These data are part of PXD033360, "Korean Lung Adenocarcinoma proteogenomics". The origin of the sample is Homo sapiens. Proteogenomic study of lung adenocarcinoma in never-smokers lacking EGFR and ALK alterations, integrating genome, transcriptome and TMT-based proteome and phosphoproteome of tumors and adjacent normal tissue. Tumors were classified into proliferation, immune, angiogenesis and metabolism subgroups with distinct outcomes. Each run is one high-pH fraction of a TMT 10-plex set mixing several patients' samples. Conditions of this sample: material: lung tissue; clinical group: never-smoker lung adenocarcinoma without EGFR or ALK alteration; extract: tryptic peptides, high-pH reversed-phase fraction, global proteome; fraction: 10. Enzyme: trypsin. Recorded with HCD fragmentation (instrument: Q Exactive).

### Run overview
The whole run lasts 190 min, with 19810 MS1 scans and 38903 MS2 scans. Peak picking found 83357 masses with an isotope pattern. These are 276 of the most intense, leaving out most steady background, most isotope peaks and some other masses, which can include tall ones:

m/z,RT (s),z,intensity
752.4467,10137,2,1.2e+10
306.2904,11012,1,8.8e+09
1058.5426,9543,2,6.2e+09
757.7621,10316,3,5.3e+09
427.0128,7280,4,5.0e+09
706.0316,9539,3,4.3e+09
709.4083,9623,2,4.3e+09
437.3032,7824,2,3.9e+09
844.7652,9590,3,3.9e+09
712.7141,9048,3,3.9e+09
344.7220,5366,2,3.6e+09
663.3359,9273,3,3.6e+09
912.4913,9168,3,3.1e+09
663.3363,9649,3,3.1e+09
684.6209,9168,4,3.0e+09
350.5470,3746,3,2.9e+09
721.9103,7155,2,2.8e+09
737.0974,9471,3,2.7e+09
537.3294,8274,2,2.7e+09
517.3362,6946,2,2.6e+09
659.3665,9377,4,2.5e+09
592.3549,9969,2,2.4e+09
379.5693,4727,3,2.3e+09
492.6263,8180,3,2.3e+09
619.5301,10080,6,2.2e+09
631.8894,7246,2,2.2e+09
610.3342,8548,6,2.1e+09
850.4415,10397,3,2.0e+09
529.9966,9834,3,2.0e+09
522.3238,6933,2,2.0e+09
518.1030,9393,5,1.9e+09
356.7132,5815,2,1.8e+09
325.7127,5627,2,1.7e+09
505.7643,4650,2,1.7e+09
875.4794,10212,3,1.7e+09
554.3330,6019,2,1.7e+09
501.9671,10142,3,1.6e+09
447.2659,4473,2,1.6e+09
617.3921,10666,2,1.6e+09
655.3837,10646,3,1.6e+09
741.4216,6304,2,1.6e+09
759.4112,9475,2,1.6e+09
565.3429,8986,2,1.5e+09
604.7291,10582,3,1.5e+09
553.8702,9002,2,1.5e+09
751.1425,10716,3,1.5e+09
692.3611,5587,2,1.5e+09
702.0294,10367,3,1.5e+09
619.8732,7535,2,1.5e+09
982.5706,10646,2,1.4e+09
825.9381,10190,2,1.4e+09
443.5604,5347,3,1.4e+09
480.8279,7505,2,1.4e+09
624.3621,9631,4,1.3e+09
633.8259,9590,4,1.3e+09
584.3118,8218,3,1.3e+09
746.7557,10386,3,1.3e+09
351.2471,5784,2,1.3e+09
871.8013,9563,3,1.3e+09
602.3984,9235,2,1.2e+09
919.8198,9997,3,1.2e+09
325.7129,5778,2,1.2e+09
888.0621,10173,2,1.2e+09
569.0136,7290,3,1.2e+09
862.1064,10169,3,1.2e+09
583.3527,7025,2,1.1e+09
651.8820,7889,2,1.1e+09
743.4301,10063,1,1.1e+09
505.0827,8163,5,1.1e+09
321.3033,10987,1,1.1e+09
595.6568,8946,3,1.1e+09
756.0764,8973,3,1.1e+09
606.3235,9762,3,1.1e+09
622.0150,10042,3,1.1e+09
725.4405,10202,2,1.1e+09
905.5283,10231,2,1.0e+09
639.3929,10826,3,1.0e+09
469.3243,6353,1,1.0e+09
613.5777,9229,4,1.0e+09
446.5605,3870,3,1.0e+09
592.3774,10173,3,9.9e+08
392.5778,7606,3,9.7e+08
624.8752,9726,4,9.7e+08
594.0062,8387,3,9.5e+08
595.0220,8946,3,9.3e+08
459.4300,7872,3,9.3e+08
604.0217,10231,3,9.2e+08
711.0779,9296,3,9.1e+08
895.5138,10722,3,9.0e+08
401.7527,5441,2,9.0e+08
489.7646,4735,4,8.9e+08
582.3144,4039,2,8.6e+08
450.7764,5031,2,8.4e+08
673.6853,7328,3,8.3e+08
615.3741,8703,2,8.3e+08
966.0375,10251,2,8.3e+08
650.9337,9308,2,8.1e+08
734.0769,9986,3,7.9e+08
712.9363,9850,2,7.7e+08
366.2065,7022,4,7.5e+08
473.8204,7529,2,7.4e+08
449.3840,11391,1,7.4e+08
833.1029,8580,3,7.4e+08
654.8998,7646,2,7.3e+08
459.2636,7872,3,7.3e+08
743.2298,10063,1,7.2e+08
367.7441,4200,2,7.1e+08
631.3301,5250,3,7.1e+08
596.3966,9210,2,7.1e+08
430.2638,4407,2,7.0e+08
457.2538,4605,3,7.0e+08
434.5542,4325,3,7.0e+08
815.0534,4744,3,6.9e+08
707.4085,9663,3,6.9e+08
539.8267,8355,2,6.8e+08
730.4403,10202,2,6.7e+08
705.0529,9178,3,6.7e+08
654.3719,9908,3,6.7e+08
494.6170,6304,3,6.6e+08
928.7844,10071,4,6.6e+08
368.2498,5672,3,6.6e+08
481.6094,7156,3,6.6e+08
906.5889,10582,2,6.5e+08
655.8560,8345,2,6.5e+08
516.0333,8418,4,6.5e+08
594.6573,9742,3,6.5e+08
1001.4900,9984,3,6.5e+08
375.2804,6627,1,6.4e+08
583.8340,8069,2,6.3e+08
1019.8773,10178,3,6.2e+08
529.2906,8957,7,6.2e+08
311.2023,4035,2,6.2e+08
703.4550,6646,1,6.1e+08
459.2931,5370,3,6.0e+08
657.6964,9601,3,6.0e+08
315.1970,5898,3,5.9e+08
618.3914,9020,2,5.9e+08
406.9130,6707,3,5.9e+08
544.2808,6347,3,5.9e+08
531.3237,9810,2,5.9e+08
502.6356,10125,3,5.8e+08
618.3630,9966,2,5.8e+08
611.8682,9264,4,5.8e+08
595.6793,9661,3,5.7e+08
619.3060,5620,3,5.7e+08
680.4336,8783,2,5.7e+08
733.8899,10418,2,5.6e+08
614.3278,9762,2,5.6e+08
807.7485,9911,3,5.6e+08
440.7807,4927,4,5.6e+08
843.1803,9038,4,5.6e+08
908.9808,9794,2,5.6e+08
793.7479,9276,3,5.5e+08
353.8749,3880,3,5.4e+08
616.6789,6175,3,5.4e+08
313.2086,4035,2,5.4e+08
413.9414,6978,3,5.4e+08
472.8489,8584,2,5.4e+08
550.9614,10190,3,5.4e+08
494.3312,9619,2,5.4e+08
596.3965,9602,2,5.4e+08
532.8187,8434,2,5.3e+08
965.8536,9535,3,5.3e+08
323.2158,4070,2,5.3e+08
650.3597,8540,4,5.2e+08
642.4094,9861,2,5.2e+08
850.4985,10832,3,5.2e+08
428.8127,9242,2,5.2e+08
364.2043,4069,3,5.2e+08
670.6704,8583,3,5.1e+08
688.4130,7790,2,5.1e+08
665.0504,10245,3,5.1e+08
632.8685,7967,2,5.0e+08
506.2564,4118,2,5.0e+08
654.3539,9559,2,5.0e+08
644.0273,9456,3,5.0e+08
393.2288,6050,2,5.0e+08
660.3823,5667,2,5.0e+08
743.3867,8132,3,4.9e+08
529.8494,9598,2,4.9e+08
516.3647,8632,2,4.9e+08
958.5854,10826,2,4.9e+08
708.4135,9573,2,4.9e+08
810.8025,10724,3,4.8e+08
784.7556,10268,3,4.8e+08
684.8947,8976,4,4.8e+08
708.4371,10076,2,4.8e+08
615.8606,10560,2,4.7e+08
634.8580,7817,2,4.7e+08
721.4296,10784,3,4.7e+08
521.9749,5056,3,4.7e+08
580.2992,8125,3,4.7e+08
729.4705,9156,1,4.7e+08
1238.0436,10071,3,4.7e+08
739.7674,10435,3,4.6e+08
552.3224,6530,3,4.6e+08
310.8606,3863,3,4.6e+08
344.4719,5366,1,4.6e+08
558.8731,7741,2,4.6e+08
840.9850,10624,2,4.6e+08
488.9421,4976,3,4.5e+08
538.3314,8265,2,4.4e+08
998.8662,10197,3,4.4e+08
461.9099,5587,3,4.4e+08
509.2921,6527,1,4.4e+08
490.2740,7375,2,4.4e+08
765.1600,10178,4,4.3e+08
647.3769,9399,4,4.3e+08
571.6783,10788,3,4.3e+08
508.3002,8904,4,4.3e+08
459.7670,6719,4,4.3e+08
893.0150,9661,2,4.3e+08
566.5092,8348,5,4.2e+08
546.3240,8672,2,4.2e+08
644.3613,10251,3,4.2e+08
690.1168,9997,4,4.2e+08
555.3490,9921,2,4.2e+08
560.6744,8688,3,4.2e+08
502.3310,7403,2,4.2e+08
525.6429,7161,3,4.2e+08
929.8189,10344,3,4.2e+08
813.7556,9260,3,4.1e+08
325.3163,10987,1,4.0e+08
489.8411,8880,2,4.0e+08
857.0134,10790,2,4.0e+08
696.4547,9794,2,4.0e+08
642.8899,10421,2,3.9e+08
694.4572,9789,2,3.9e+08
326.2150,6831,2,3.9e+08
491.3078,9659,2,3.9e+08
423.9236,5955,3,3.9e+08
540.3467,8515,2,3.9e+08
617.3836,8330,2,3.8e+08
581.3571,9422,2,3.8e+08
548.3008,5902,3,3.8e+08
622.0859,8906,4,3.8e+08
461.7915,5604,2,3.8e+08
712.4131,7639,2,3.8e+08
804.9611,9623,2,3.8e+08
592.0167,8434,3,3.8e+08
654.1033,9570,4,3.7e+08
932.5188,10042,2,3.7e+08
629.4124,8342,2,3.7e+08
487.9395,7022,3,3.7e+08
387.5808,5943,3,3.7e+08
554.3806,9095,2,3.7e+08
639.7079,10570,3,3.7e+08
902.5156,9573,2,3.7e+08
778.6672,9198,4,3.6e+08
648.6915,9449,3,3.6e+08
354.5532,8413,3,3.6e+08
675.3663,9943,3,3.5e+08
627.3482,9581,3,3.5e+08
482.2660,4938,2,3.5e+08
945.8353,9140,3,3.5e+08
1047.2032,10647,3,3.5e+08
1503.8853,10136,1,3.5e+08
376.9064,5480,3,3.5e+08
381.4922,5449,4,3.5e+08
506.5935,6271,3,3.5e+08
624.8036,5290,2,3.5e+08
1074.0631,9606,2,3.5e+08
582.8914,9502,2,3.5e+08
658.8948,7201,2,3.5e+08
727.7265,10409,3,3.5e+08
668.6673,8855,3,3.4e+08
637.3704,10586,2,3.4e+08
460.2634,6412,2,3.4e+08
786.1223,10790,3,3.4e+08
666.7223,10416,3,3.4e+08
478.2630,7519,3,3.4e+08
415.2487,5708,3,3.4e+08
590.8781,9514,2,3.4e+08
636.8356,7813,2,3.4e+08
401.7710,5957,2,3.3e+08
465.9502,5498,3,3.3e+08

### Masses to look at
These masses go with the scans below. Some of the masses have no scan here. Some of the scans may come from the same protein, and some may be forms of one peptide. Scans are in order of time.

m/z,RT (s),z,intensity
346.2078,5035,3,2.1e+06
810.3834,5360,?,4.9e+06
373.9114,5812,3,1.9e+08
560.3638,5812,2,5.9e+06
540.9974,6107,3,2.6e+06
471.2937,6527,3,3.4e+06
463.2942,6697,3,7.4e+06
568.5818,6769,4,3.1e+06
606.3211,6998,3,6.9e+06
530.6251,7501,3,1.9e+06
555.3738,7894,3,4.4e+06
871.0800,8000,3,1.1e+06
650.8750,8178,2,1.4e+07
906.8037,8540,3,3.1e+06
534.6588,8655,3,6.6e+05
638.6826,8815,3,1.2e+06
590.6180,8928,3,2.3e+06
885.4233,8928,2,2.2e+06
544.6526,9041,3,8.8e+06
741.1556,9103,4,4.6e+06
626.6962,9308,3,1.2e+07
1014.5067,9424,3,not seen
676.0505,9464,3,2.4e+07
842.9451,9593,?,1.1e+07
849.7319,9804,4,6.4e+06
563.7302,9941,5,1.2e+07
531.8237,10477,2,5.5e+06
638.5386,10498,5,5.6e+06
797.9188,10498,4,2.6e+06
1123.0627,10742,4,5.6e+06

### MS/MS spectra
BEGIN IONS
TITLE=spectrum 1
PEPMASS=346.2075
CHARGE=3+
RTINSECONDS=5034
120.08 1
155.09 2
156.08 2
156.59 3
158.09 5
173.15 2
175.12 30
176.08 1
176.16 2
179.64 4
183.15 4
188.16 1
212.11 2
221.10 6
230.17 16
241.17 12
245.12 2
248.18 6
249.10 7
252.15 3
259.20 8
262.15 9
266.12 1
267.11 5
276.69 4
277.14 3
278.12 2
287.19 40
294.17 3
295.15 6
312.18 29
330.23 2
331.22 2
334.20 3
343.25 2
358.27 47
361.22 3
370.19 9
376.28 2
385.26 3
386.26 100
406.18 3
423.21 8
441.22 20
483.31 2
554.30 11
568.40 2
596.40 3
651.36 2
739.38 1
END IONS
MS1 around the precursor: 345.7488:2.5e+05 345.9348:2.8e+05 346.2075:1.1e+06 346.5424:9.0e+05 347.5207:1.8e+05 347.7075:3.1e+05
First choice: (+229.16)-GVPLEHR, probability 99%
Peak identities: y2²⁺ (156.59), y1-NH3 (158.09), y1 (175.12), y3-H2O²⁺ (212.11), intact tag (230.17), internal EH-H2O (249.10), a1 (259.20), internal EH (267.11), b1 (287.19), y2-H2O (294.17), y2-NH3 (295.15), y2 (312.18), a2 (358.27), b2 (386.26), y3-H2O (423.21), y3 (441.22), b3 (483.31), y4 (554.30), a4 (568.40), b4 (596.40), y5 (651.36)

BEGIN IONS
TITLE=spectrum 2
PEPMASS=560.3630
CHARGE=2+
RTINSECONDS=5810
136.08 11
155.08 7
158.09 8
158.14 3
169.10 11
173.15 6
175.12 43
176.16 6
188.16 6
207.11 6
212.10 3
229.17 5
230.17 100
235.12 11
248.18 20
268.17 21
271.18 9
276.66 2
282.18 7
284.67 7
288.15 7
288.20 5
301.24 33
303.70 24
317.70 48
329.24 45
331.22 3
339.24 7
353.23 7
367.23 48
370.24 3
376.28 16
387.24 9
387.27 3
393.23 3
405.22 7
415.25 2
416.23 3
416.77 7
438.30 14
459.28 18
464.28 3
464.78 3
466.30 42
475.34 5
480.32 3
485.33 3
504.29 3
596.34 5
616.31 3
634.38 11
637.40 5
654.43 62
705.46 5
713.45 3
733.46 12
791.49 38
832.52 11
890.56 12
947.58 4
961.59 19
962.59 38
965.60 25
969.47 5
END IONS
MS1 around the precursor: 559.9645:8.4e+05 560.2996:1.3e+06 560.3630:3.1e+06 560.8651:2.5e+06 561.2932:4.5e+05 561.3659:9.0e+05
First choice: (+229.16)-VHPAVVIR, probability 99%
Peak identities: y1-NH3 (158.09), internal PA (169.10), y1 (175.12), intact tag (230.17), internal HP (235.12), internal PAV (268.17), y2-NH3 (271.18), y2 (288.20), a1 (301.24), b4²⁺ (317.70), b1 (329.24), b5²⁺ (367.23), y3-NH3 (370.24), y3 (387.27), internal HPAV (405.22), b6²⁺ (416.77), a2 (438.30), b2 (466.30), internal PAVVI (480.32), b4 (634.38), y6-NH3 (637.40), y6 (654.43), a5 (705.46), b5 (733.46), y7 (791.49), b6 (832.52)

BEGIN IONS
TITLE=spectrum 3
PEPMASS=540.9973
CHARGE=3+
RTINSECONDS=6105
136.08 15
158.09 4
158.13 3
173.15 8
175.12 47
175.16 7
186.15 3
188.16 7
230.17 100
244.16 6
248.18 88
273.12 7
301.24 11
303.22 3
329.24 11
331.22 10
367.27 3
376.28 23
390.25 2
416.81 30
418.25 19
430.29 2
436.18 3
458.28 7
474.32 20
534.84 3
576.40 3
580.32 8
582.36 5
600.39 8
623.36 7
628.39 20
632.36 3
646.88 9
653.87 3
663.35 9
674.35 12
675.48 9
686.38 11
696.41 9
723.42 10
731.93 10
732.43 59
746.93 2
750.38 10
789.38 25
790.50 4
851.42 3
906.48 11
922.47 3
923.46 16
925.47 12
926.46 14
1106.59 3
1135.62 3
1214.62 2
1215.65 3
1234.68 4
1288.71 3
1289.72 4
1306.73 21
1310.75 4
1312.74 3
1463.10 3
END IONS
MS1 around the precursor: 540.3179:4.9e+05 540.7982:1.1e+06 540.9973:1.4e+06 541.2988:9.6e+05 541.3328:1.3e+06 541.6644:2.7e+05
First choice: (+229.16)-VETDDVK(+229.16)K(+229.16), probability 99%
Peak identities: intact tag (230.17), a1 (301.24), b1 (329.24), y2²⁺ (367.27), y1 (376.28), y3²⁺ (416.81), a2 (430.29), b2 (458.28), y4²⁺ (474.32), y6²⁺ (582.36), b7²⁺ (623.36), y7²⁺ (646.88), b4 (674.35), b5 (789.38)

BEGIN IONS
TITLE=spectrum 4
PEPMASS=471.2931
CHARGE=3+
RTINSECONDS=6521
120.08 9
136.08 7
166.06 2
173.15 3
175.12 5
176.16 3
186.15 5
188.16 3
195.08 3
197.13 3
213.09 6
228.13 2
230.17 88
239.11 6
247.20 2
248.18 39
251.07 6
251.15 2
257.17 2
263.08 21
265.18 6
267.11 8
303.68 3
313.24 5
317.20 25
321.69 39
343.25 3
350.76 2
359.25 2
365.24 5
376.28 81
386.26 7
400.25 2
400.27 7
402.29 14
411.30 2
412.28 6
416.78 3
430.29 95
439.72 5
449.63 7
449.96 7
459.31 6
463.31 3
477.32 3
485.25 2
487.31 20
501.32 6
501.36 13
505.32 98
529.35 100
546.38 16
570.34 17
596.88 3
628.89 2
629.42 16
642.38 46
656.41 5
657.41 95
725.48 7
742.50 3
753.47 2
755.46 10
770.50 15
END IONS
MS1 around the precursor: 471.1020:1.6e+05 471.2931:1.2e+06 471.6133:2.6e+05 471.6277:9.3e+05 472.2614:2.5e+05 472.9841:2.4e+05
First choice: (+229.16)-SLVQIHEK(+229.16), probability 50%; else (+229.16)-SIVQIHEK(+229.16), probability 50%
Leucine and isoleucine cannot be told apart here.
Peak identities (best match): internal VQ (228.13), intact tag (230.17), internal HE-CO (239.11), internal IH (251.15), internal HE (267.11), b1 (317.20), y3²⁺ (321.69), y1-NH3 (359.25), y1 (376.28), a2 (402.29), b2-H2O (412.28), b2 (430.29), y2-H2O (487.31), a3 (501.36), y2 (505.32), b3 (529.35), a4 (629.42), y3 (642.38), b4 (657.41), a5 (742.50), b5-NH3 (753.47), y4 (755.46), b5 (770.50)

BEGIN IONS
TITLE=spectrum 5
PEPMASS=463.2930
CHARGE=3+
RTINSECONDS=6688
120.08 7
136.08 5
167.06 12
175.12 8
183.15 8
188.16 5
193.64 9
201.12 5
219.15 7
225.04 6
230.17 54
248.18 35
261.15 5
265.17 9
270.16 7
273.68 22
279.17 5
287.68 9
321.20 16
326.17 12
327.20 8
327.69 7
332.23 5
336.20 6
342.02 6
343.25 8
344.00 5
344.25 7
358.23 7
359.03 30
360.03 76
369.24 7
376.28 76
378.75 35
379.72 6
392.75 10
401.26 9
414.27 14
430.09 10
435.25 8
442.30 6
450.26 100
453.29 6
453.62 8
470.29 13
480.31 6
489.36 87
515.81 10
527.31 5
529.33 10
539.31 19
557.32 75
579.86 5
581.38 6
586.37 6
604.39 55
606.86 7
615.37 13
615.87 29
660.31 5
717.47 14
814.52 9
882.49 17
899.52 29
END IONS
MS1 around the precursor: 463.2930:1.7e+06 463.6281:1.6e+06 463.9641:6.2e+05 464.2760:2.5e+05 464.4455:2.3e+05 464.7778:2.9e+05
First choice: (+229.16)-RTSPLDLK(+229.16), probability 99%
Peak identities: b1²⁺ (193.64), intact tag (230.17), b3-NH3²⁺ (279.17), b3²⁺ (287.68), internal PLD (326.17), b4-H2O²⁺ (327.20), b4-NH3²⁺ (327.69), b4²⁺ (336.20), y1 (376.28), b5²⁺ (392.75), b6²⁺ (450.26), b2-NH3 (470.29), y2 (489.36), b3-NH3 (557.32), y3-H2O (586.37), y3 (604.39), y4 (717.47), y5 (814.52), b6-NH3 (882.49), b6 (899.52)

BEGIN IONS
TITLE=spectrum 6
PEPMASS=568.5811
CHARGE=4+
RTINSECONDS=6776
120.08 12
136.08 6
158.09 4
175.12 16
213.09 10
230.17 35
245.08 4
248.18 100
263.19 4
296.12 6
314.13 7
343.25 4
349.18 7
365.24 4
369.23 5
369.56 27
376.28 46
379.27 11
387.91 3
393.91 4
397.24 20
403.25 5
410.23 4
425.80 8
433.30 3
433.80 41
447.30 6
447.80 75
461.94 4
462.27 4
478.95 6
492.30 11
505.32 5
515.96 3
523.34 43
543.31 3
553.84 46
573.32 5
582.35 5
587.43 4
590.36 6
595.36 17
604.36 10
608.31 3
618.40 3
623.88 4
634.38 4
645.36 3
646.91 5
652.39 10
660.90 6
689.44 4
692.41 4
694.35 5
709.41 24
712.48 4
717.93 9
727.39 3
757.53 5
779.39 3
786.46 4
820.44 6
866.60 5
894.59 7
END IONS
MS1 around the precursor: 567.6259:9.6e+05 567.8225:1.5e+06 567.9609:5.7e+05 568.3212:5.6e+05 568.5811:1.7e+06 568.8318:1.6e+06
First choice: (+229.16)-K(+229.16)LGHPDTLNQGEFK(+229.16), probability 99%
Peak identities: imm(F) (120.08), internal PD (213.09), intact tag (230.17), internal PDT-H2O (296.12), internal PDT (314.13), b6³⁺ (369.56), y1 (376.28), b3²⁺ (379.27), b7³⁺ (403.25), y5-H2O²⁺ (410.23), b4²⁺ (447.80), b9³⁺ (478.95), y2 (523.34), b6²⁺ (553.84), b1 (587.43), b7-H2O²⁺ (595.36), b7²⁺ (604.36), y3-H2O (634.38), y3 (652.39), b8²⁺ (660.90), y4 (709.41), b9²⁺ (717.93), b3 (757.53), y5-NH3 (820.44), a4 (866.60), b4 (894.59)

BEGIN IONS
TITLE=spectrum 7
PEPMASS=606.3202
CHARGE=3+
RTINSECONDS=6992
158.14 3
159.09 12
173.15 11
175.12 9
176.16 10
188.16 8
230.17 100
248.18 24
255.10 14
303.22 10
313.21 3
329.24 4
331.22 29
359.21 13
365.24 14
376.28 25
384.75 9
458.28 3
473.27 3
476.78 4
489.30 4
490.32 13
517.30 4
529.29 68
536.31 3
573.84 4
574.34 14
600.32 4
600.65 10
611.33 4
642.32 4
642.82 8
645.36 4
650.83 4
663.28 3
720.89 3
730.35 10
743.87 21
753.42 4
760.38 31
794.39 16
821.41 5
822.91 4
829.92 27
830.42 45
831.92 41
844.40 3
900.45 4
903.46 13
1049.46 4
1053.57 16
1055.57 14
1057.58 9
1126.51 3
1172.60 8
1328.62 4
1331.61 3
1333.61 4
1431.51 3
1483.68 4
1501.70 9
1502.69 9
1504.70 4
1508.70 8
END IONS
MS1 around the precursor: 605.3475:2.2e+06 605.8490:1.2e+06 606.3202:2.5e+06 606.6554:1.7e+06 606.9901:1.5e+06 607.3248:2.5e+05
First choice: no peptide assigned

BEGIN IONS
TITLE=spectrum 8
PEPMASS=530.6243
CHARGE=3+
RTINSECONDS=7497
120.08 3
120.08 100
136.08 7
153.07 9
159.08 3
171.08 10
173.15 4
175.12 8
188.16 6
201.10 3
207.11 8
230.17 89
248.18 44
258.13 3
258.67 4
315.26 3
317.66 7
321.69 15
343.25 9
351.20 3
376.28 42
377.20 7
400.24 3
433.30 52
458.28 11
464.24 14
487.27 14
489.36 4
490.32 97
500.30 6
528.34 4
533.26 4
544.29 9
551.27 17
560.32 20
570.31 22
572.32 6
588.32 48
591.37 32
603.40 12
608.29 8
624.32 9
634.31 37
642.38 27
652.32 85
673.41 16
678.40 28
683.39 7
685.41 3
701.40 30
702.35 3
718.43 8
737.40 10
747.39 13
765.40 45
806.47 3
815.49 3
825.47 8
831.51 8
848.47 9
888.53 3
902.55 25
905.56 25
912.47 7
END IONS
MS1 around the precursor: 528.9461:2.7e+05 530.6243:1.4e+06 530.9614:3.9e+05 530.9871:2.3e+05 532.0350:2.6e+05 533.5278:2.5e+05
First choice: (+229.16)-M(+15.99)SSTIFSTGGK(+229.16), probability 99%
Peak identities: imm(F) (120.08), internal TG (159.08), intact tag (230.17), y1 (376.28), b1 (377.20), b2-CH4SO (400.24), y2 (433.30), b2 (464.24), b3-CH4SO (487.27), y3 (490.32), b3-H2O (533.26), b3 (551.27), b4-CH4SO (588.32), y4 (591.37), a4 (624.32), b4-H2O (634.31), b4 (652.32), y5 (678.40), b5-CH4SO (701.40), a5 (737.40), b5-H2O (747.39), b5 (765.40), y6 (825.47), b6-CH4SO (848.47), b6 (912.47)

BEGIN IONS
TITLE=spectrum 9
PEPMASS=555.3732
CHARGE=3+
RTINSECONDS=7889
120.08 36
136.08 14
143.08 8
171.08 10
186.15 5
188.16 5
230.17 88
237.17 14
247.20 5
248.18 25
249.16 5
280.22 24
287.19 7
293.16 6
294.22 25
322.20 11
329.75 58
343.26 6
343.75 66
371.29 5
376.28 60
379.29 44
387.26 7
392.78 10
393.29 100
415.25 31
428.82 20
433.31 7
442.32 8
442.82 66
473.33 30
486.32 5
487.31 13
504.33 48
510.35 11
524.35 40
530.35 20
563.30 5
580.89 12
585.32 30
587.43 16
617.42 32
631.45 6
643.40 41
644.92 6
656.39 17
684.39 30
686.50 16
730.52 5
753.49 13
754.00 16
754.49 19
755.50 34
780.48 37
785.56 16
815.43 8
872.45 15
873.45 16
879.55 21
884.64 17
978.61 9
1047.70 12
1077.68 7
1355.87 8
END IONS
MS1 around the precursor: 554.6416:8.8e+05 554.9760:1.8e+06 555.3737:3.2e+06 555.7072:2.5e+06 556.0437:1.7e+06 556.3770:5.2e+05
First choice: (+229.16)-K(+229.16)VVVYLQK(+229.16), probability 99%
Peak identities: imm(Y) (136.08), intact tag (230.17), b1²⁺ (294.22), b2²⁺ (343.75), y1 (376.28), b3²⁺ (393.29), b4²⁺ (442.82), y2-H2O (486.32), y2-NH3 (487.31), y2 (504.33), b5²⁺ (524.35), b6²⁺ (580.89), b1 (587.43), y3 (617.42), b7²⁺ (644.92), b2 (686.50), y4 (780.48), b3 (785.56), y5 (879.55), b4 (884.64), y6 (978.61), b5 (1047.70), y7 (1077.68)

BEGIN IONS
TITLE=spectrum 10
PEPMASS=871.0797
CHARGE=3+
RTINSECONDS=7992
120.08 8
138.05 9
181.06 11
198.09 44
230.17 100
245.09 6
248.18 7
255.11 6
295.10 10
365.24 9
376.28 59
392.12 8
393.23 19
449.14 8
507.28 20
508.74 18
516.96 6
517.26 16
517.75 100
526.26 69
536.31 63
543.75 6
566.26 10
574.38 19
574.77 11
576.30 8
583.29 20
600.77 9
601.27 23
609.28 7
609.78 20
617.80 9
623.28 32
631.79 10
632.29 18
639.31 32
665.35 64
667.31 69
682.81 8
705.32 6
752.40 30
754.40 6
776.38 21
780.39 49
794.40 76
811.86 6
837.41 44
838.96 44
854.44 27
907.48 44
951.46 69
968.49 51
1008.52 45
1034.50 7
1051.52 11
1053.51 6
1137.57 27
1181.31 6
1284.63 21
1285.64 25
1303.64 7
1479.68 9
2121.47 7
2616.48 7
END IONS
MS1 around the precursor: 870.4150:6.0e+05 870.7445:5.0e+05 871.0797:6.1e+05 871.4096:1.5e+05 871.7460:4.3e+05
First choice: (+229.16)-YGGC(+57.02)LGNM(+15.99)NNFETLEEC(+57.02)K(+229.16) at M+1, probability 85%
Peak identities: imm(F) (120.08), intact tag (230.17), a1 (365.24), y1 (376.28), b1 (393.23), b3 (507.28), y2 (536.31), a4 (639.31), y3 (665.35), b4 (667.31), a5 (752.40), y4-H2O (776.38), b5 (780.39), y4 (794.40), b6 (837.41), y5 (907.48), b7 (951.46), y6 (1008.52), b8-CH4SO (1034.50), y7 (1137.57), y8 (1284.63), y8 M+1 (1285.64)

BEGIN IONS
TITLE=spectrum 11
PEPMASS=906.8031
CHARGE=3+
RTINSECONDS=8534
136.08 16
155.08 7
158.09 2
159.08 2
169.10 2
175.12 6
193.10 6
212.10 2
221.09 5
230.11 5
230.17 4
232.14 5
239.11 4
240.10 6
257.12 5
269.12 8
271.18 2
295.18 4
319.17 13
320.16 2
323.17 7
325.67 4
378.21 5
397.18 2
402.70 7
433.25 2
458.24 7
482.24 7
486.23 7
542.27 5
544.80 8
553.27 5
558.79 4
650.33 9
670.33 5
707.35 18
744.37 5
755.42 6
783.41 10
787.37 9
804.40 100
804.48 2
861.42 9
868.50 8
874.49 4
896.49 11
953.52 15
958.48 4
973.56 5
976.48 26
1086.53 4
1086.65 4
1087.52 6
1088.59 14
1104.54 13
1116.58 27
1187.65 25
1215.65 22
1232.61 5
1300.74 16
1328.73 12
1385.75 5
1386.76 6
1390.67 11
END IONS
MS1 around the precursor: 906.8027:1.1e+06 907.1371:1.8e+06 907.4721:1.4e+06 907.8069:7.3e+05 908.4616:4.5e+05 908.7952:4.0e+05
First choice: VDGNRQIIGYVIGTQQATPGPAYSGR, probability 99%
Peak identities: imm(Y) (136.08), internal PG (155.08), y1-NH3 (158.09), internal GT (159.08), internal PA (169.10), y1 (175.12), internal GY-CO (193.10), internal TQ-H2O (212.10), internal GY (221.09), internal TQ (230.11), y2 (232.14), internal QQ (257.12), y3 (319.17), internal GYV (320.16), internal PGPA (323.17), y6²⁺ (325.67), y8²⁺ (402.70), internal IGYV (433.25), y4 (482.24), internal PGPAY (486.23), b5 (542.27), y5 (553.27), b10²⁺ (558.79), y6 (650.33), b6 (670.33), y7 (707.35), a7 (755.42), b7 (783.41), y8-NH3 (787.37), y8 (804.40), a8 (868.50), b8 (896.49), b9 (953.52), y10-H2O (958.48), y10 (976.48), y11-H2O (1086.53), y11-NH3 (1087.52), a10 (1088.59), y11 (1104.54), b10 (1116.58), a11 (1187.65), b11 (1215.65), y12 (1232.61), a12 (1300.74), b12 (1328.73), b13 (1385.75), b13 M+1 (1386.76), y14 (1390.67)

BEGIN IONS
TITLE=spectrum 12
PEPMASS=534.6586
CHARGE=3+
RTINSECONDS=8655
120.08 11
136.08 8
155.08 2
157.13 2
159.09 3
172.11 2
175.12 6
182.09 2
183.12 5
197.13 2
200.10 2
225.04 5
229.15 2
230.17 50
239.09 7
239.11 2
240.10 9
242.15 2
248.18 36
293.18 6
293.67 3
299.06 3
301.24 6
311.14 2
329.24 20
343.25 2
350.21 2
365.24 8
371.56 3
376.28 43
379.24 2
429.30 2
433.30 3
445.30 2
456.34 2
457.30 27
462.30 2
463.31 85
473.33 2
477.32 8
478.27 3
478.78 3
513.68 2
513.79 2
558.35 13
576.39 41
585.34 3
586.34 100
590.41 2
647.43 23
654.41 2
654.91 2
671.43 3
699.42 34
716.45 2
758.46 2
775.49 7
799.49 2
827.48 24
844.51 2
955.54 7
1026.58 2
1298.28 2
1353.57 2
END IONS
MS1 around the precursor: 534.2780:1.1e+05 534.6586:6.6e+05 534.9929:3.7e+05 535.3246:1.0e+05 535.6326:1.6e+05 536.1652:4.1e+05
First choice: (+229.16)-VQELQQAISK(+229.16), probability 99%
Peak identities: internal QA-CO (172.11), internal QA (200.10), intact tag (230.17), internal LQ (242.15), a1 (301.24), b1 (329.24), y1 (376.28), y5-H2O²⁺ (379.24), a2 (429.30), y2-H2O (445.30), b2 (457.30), y2 (463.31), a3 (558.35), y3 (576.39), b3 (586.34), y4 (647.43), a4 (671.43), b4 (699.42), y5-NH3 (758.46), y5 (775.49), a5 (799.49), b5 (827.48), b6 (955.54), b7 (1026.58)

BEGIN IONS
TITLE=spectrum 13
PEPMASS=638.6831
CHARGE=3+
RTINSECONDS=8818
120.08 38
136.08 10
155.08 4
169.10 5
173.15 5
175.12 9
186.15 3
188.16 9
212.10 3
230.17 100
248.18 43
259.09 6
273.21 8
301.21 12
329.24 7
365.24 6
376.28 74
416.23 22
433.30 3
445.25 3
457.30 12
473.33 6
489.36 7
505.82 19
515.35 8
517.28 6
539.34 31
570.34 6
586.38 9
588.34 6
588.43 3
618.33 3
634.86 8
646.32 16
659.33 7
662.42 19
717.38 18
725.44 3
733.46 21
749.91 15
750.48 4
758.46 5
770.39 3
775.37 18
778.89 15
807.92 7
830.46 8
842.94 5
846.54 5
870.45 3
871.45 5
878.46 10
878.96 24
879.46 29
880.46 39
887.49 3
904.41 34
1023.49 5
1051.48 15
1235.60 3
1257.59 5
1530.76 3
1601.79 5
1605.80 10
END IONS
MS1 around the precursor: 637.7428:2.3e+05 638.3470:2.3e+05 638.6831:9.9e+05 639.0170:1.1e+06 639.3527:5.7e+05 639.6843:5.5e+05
First choice: (+229.16)-ADTEEEFLAFRK(+229.16), probability 99%
Peak identities: imm(F) (120.08), intact tag (230.17), internal EE (259.09), a1 (273.21), b1 (301.21), y1 (376.28), b2 (416.23), y6²⁺ (505.82), y2-NH3 (515.35), b3 (517.28), y7²⁺ (570.34), a4 (618.33), y8²⁺ (634.86), b4 (646.32), y3-NH3 (662.42), y4-NH3 (733.46), y10²⁺ (749.91), y4 (750.48), b5 (775.37), y5-NH3 (846.54), b6 (904.41), a7 (1023.49), b7 (1051.48), b9 (1235.60)

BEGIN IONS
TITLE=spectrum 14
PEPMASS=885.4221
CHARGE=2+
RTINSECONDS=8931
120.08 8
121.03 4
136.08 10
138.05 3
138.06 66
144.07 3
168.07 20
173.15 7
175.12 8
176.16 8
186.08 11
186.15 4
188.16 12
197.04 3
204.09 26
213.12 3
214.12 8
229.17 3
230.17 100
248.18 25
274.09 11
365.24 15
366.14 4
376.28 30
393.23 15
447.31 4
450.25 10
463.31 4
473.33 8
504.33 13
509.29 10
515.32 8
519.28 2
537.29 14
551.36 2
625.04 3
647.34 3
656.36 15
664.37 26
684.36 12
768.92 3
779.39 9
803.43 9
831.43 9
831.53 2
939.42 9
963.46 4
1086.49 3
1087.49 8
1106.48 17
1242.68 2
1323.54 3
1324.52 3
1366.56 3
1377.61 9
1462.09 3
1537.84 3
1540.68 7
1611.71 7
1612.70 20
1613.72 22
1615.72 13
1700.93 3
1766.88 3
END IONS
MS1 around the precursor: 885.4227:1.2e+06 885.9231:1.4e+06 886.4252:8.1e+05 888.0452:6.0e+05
First choice: (+229.16)-YGSFFC(+57.02)DC(+57.02)GAK(+229.16), probability 99%
Peak identities: imm(F) (120.08), imm(Y) (136.08), intact tag (230.17), a1 (365.24), y1 (376.28), b1 (393.23), y2 (447.31), b2 (450.25), y3 (504.33), a3 (509.29), b3-H2O (519.28), b3 (537.29), y4-NH3 (647.34), a4 (656.36), y4 (664.37), b4 (684.36), y5 (779.39), a5 (803.43), b5 (831.43), y6 (939.42), y7 (1086.49), b7 (1106.48), b9 (1323.54), y10 (1377.61)

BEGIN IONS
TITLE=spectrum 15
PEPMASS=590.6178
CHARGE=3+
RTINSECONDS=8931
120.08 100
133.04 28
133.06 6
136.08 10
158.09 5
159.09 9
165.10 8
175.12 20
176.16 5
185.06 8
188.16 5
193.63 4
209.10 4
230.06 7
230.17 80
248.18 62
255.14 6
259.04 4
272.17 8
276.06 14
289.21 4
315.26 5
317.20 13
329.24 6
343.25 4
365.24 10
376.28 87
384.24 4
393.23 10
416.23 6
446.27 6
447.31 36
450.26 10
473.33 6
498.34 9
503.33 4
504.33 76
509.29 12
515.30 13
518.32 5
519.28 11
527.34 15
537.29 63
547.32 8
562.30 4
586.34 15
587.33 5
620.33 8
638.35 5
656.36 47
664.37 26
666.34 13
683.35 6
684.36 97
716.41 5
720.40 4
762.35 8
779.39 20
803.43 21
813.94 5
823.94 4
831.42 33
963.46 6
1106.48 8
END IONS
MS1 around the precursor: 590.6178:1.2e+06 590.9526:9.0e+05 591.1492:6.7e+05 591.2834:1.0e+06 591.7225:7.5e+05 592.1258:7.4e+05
Same neutral mass as scan 14, in a different charge state and at about the same time. The peaks in common include scan 14's b4, b5, b7, y1, y2, y3, y4 and y5.
First choice: (+229.16)-YGSFFC(+57.02)DC(+57.02)GAK(+229.16), probability 99%
Peak identities: imm(F) (120.08), imm(C(cam)) (133.04), imm(Y) (136.08), intact tag (230.17), internal C(+57.02)D (276.06), a1 (365.24), y1 (376.28), b1 (393.23), y2 (447.31), b2 (450.26), y3 (504.33), a3 (509.29), b3-H2O (519.28), b3 (537.29), a4 (656.36), y4 (664.37), b4-H2O (666.34), b4 (684.36), y5 (779.39), a5 (803.43), b5 (831.42), b7 (1106.48)

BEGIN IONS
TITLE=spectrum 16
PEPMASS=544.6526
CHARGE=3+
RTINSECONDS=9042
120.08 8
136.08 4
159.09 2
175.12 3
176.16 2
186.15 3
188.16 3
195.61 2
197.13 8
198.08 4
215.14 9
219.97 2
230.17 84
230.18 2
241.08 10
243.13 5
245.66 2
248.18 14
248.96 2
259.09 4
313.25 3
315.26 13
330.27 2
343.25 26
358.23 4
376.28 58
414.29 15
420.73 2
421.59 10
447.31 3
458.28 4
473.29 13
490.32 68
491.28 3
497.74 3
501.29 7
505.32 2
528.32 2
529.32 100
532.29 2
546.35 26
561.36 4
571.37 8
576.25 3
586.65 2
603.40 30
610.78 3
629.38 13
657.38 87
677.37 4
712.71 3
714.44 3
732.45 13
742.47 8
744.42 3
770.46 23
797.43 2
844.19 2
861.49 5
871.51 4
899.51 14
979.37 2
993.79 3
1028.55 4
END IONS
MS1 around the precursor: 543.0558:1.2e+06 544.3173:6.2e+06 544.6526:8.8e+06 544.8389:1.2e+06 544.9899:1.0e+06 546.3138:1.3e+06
First choice: (+229.16)-IADQLEELNK(+229.16) at M+1, probability 99%
Peak identities: internal LE-CO (215.14), intact tag (230.17), internal EE-H2O (241.08), internal LE (243.13), y2²⁺ (245.66), internal EE (259.09), a1 (315.26), b1 (343.25), y1 (376.28), b2 (414.29), y2-NH3 (473.29), y2 (490.32), b3 (529.32), y3 (603.40), a4 (629.38), b4 (657.38), y4-H2O (714.44), y4 (732.45), a5 (742.47), b5 (770.46), y5 (861.49), a6 (871.51), b6 (899.51), b7 (1028.55)

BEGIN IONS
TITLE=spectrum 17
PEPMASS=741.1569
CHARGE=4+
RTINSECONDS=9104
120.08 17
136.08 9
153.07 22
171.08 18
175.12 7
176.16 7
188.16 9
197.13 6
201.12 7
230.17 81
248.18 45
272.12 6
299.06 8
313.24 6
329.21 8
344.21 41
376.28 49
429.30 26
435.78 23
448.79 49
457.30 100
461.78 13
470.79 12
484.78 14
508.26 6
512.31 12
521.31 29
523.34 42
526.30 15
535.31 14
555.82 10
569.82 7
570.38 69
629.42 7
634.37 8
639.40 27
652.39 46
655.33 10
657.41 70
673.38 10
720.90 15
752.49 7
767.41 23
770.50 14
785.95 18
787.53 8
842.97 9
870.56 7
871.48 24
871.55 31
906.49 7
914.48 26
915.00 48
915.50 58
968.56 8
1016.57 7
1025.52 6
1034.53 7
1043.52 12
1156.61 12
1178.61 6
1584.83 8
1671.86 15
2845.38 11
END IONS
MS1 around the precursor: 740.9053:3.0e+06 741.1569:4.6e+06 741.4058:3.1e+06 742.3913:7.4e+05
First choice: (+229.16)-NIISLM(+15.99)DTSGNGK(+229.16)LEFDEFK(+229.16), probability 90%
Peak identities: imm(F) (120.08), internal IS (201.12), intact tag (230.17), b1 (344.21), y1 (376.28), a2 (429.30), b2 (457.30), y2 (523.34), b3 (570.38), a4 (629.42), y3-H2O (634.37), b4-H2O (639.40), y3 (652.39), b4 (657.41), b5-H2O (752.49), y4 (767.41), b5 (770.50), y9²⁺ (785.95), y10²⁺ (842.97), y11²⁺ (871.48), y12-NH3²⁺ (906.49), y5 (914.48), y12²⁺ (915.00), y12²⁺ M+1 (915.50), b7-CH4SO (968.56), y6-H2O (1025.52), y6 (1043.52), y7 (1156.61)

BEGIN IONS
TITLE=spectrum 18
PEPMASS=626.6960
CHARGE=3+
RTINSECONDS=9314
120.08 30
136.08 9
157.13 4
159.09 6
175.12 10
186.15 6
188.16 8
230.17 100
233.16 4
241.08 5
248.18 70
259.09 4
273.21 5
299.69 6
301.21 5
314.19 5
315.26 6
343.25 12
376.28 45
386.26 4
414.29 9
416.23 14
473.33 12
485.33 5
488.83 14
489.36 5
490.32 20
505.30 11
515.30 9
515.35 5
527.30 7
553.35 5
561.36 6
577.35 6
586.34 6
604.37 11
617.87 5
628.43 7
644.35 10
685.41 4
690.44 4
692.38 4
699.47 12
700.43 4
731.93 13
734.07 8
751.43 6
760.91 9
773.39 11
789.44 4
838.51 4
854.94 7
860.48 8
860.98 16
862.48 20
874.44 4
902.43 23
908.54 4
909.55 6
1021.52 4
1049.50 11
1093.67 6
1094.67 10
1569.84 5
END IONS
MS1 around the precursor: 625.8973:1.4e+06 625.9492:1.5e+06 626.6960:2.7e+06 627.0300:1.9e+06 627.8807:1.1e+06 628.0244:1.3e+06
First choice: (+229.16)-ADVEEEFLALRK(+229.16), probability 99%
Peak identities: imm(F) (120.08), intact tag (230.17), a1 (273.21), b1 (301.21), y1 (376.28), b2 (416.23), y6²⁺ (488.83), b3 (515.30), y2-NH3 (515.35), y7²⁺ (553.35), y8²⁺ (617.87), y3-NH3 (628.43), b4 (644.35), y4-NH3 (699.47), y10²⁺ (731.93), b5 (773.39), y11²⁺ (789.44), a6 (874.44), b6 (902.43), b7 (1049.50)

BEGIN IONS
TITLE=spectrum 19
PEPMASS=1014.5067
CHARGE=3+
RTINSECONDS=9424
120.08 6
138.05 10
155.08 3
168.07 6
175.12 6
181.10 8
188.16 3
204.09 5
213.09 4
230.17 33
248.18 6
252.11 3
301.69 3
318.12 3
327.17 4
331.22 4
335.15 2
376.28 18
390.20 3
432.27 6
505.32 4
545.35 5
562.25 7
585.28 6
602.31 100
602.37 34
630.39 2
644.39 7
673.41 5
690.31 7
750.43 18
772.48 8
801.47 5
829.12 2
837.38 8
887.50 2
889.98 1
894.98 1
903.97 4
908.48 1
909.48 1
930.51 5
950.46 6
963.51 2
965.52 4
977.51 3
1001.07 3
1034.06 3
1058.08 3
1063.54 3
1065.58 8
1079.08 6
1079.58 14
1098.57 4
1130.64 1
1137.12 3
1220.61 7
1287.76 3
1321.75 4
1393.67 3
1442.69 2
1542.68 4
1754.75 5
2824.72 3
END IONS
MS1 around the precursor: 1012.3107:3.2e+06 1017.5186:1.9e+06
First choice: (+229.16)-TTLQQEK(+229.16)PDFC(+57.02)FLEEDPGIC(+57.02)R, probability 99%
Peak identities: imm(F) (120.08), internal PG (155.08), y1 (175.12), internal PD (213.09), intact tag (230.17), y2-NH3 (318.12), b1 (331.22), y2 (335.15), internal FLE (390.20), b2 (432.27), b3 (545.35), y5-NH3 (585.28), y5 (602.31), b7²⁺ (644.39), b4 (673.41), b9²⁺ (750.43), b5 (801.47), b11²⁺ (903.97), b6 (930.51), b12²⁺ (977.51), b13²⁺ (1034.06), b14²⁺ (1098.57), b16²⁺ (1220.61), b7 (1287.76), y12 (1542.68), y14 (1754.75)

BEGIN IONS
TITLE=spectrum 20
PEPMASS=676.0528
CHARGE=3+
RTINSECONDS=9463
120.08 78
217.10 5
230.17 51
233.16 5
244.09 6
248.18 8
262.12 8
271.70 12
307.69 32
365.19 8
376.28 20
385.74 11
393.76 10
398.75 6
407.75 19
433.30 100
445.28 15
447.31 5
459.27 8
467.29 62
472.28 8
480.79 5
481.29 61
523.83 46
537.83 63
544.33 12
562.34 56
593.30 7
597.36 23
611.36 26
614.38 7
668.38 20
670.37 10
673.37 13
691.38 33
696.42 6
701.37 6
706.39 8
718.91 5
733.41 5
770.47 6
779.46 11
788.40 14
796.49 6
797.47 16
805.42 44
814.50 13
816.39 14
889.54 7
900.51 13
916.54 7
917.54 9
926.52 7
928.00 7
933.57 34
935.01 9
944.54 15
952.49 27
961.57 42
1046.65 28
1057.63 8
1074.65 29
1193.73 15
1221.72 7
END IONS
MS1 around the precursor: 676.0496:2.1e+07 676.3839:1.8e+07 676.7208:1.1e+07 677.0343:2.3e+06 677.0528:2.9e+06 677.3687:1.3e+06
First choice: (+229.16)-IRDVTFLFNEEGK(+229.16), probability 99%
Peak identities: imm(F) (120.08), intact tag (230.17), internal NE (244.09), internal FN (262.12), b3²⁺ (307.69), y1 (376.28), b5-H2O²⁺ (398.75), b5²⁺ (407.75), y2 (433.30), b6-H2O²⁺ (472.28), b6²⁺ (481.29), b7²⁺ (537.83), y3-H2O (544.33), y3 (562.34), b3-NH3 (597.36), b8²⁺ (611.36), b3 (614.38), b9²⁺ (668.38), parent-NH3³⁺ (670.37), y4-H2O (673.37), y4 (691.38), b4-NH3 (696.42), y5-NH3 (788.40), b5-H2O (796.49), b5-NH3 (797.47), y5 (805.42), b5 (814.50), a6 (933.57), b6-NH3 (944.54), y6 (952.49), b6 (961.57), a7 (1046.65), b7-NH3 (1057.63), b7 (1074.65), a8 (1193.73), b8 (1221.72)

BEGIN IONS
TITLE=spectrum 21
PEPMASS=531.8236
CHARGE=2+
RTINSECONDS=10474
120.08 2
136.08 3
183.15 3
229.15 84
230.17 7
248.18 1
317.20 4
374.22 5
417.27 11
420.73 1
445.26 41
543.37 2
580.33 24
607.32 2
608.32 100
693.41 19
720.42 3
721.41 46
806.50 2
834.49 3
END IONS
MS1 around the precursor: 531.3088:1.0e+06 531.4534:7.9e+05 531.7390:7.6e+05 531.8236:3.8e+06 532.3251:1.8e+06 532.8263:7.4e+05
First choice: (+229.16)-SGAYLIPL, probability 99%
Peak identities: imm(Y) (136.08), y2 (229.15), intact tag (230.17), b1 (317.20), b2 (374.22), a3 (417.27), b3 (445.26), a4 (580.33), b4 (608.32), a5 (693.41), b5 (721.41), a6 (806.50), b6 (834.49)

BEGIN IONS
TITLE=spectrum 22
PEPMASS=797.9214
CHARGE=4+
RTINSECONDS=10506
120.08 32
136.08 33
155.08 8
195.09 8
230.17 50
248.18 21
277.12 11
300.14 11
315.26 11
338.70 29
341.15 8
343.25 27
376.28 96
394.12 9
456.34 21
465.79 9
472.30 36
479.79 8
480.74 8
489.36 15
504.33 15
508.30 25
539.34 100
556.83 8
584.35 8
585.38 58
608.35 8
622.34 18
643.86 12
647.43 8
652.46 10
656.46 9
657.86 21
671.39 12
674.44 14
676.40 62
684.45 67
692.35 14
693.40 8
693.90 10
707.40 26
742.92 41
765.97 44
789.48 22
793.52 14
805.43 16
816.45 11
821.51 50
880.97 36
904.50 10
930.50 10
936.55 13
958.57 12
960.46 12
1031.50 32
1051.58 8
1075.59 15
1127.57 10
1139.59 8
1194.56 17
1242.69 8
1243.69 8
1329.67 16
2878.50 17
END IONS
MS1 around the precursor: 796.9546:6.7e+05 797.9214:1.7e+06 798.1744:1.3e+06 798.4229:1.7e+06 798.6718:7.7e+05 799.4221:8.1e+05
First choice: (+229.16)-LELVHHGPMAVAFEVYDDFLHYK(+229.16), probability 99%
Peak identities: imm(F) (120.08), imm(Y) (136.08), internal GP (155.08), internal HG (195.09), intact tag (230.17), internal FE (277.12), internal PMA (300.14), a1 (315.26), y3²⁺ (338.70), b1 (343.25), y1 (376.28), internal YDD (394.12), b2 (472.30), b6²⁺ (479.79), b7²⁺ (508.30), y2 (539.34), b8²⁺ (556.83), b3 (585.38), b9²⁺ (622.34), a4 (656.46), b10²⁺ (657.86), y3 (676.40), b4 (684.45), b11²⁺ (707.40), b12²⁺ (742.92), y4 (789.48), a5 (793.52), b13²⁺ (816.45), b5 (821.51), b14²⁺ (880.97), b15²⁺ (930.50), y5 (936.55), b6 (958.57), y6 (1051.58), b9 (1243.69), y8 (1329.67)

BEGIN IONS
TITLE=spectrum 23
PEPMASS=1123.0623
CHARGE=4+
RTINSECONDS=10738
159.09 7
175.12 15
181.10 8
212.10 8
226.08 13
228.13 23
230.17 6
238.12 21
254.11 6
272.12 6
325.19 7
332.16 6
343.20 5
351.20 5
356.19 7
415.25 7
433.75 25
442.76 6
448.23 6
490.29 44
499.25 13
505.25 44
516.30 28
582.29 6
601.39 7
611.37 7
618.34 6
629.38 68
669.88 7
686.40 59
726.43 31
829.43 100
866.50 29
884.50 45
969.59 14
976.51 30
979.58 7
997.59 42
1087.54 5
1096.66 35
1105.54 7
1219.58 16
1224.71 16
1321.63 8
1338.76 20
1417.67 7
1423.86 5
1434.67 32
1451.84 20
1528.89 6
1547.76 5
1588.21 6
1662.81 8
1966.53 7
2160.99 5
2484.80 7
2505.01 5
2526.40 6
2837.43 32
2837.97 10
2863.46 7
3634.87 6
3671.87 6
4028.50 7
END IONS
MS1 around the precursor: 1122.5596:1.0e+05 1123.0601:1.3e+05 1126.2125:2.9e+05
First choice: (+229.16)-ANTLGPTLVQNLPSSVQTVC(+57.02)ESWNNINTNEFPNIGSWR at M+2, probability 80%; else (+229.16)-ANTLGPTLVQNLPSSVQTVC(+57.02)ESWNN(+0.98)INTNEFPNIGSWR at M+1, probability 10%
The 1 Da shift has two readings: isotope or deamidation.
Peak identities (best match): imm(W) (159.09), y1 (175.12), internal PN (212.10), internal VQ (228.13), intact tag (230.17), internal PSS-H2O (254.11), internal PSS (272.12), internal NLP (325.19), internal QNL (356.19), b2 (415.25), y3 (448.23), internal PSSVQ (499.25), y4 (505.25), b3 (516.30), a4 (601.39), b4-H2O (611.37), y5 (618.34), b4 (629.38), b5 (686.40), y7 (829.43), b7-H2O (866.50), b7 (884.50), a8 (969.59), y8 (976.51), b8-H2O (979.58), b8 (997.59), y9-H2O (1087.54), b9 (1096.66), y9 (1105.54), y10 (1219.58), b10 (1224.71), b11 (1338.76), y12 (1434.67), b12 (1451.84), y13 (1547.76), y18-NH3 (2160.99)

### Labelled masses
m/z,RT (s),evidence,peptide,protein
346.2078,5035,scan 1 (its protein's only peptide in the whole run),(+229.16)-GVPLEHR,GRTP1 (rests on one peptide)
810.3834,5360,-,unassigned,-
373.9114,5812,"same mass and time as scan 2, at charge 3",(+229.16)-VHPAVVIR,RPL23
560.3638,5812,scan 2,(+229.16)-VHPAVVIR,RPL23
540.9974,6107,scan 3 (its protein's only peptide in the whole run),(+229.16)-VETDDVK(+229.16)K(+229.16),CD2AP (rests on one peptide)
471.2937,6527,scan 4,(+229.16)-SLVQIHEK(+229.16) (I or L uncertain),UBE2Q1 (or a close relative)
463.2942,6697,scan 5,(+229.16)-RTSPLDLK(+229.16),UBR4
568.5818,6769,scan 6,(+229.16)-K(+229.16)LGHPDTLNQGEFK(+229.16),S100A9
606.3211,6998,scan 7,unassigned,-
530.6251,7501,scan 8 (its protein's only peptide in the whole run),(+229.16)-M(+15.99)SSTIFSTGGK(+229.16),PAK2 (rests on one peptide)
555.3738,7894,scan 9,(+229.16)-K(+229.16)VVVYLQK(+229.16),CTSC
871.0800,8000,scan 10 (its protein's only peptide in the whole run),(+229.16)-YGGC(+57.02)LGNM(+15.99)NNFETLEEC(+57.02)K(+229.16) at M+1,TFPI (rests on one peptide)
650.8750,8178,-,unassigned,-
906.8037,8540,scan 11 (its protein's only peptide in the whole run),VDGNRQIIGYVIGTQQATPGPAYSGR,CEACAM5 (rests on one peptide)
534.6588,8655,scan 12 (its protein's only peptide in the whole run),(+229.16)-VQELQQAISK(+229.16),EEF1D (rests on one peptide)
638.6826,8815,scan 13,(+229.16)-ADTEEEFLAFRK(+229.16),MKI67
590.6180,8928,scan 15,(+229.16)-YGSFFC(+57.02)DC(+57.02)GAK(+229.16),UBR4
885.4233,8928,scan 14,(+229.16)-YGSFFC(+57.02)DC(+57.02)GAK(+229.16),UBR4
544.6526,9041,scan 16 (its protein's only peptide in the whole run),(+229.16)-IADQLEELNK(+229.16) at M+1,BAG1 (rests on one peptide)
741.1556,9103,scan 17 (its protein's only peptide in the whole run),(+229.16)-NIISLM(+15.99)DTSGNGK(+229.16)LEFDEFK(+229.16),CAPN9 (rests on one peptide)
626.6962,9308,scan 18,(+229.16)-ADVEEEFLALRK(+229.16),MKI67
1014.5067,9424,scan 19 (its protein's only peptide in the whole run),(+229.16)-TTLQQEK(+229.16)PDFC(+57.02)FLEEDPGIC(+57.02)R,TFPI (rests on one peptide)
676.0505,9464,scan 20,(+229.16)-IRDVTFLFNEEGK(+229.16),UBR4
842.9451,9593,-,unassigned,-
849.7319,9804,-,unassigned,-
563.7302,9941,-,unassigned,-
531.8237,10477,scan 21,(+229.16)-SGAYLIPL,DDX6
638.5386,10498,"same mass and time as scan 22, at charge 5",(+229.16)-LELVHHGPMAVAFEVYDDFLHYK(+229.16),CTSC
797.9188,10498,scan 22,(+229.16)-LELVHHGPMAVAFEVYDDFLHYK(+229.16),CTSC
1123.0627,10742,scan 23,(+229.16)-ANTLGPTLVQNLPSSVQTVC(+57.02)ESWNNINTNEFPNIGSWR at M+2 (uncertain),UBR4

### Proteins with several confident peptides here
- Scans 5, 14, 15, 20 and 23: 4 peptides of E3 ubiquitin-protein ligase UBR4 (UBR4, Q5T4S7). These scans cover residues 1211-1248, 1709-1719, 2046-2058 and 4115-4122 of its 5183 residues.
- Scans 9 and 22: 2 peptides of Dipeptidyl peptidase 1 (CTSC, P53634). These scans cover residues 63-70 and 362-384 of its 463 residues.
- Scans 10 and 19: 2 peptides of Tissue factor pathway inhibitor (TFPI, P10646). These scans cover residues 115-135 and 155-172 of its 304 residues.
- Scans 13 and 18: 2 peptides of Proliferation marker protein Ki-67 (MKI67, P46013). These scans cover residues 1154-1165 and 1762-1773 of its 3256 residues.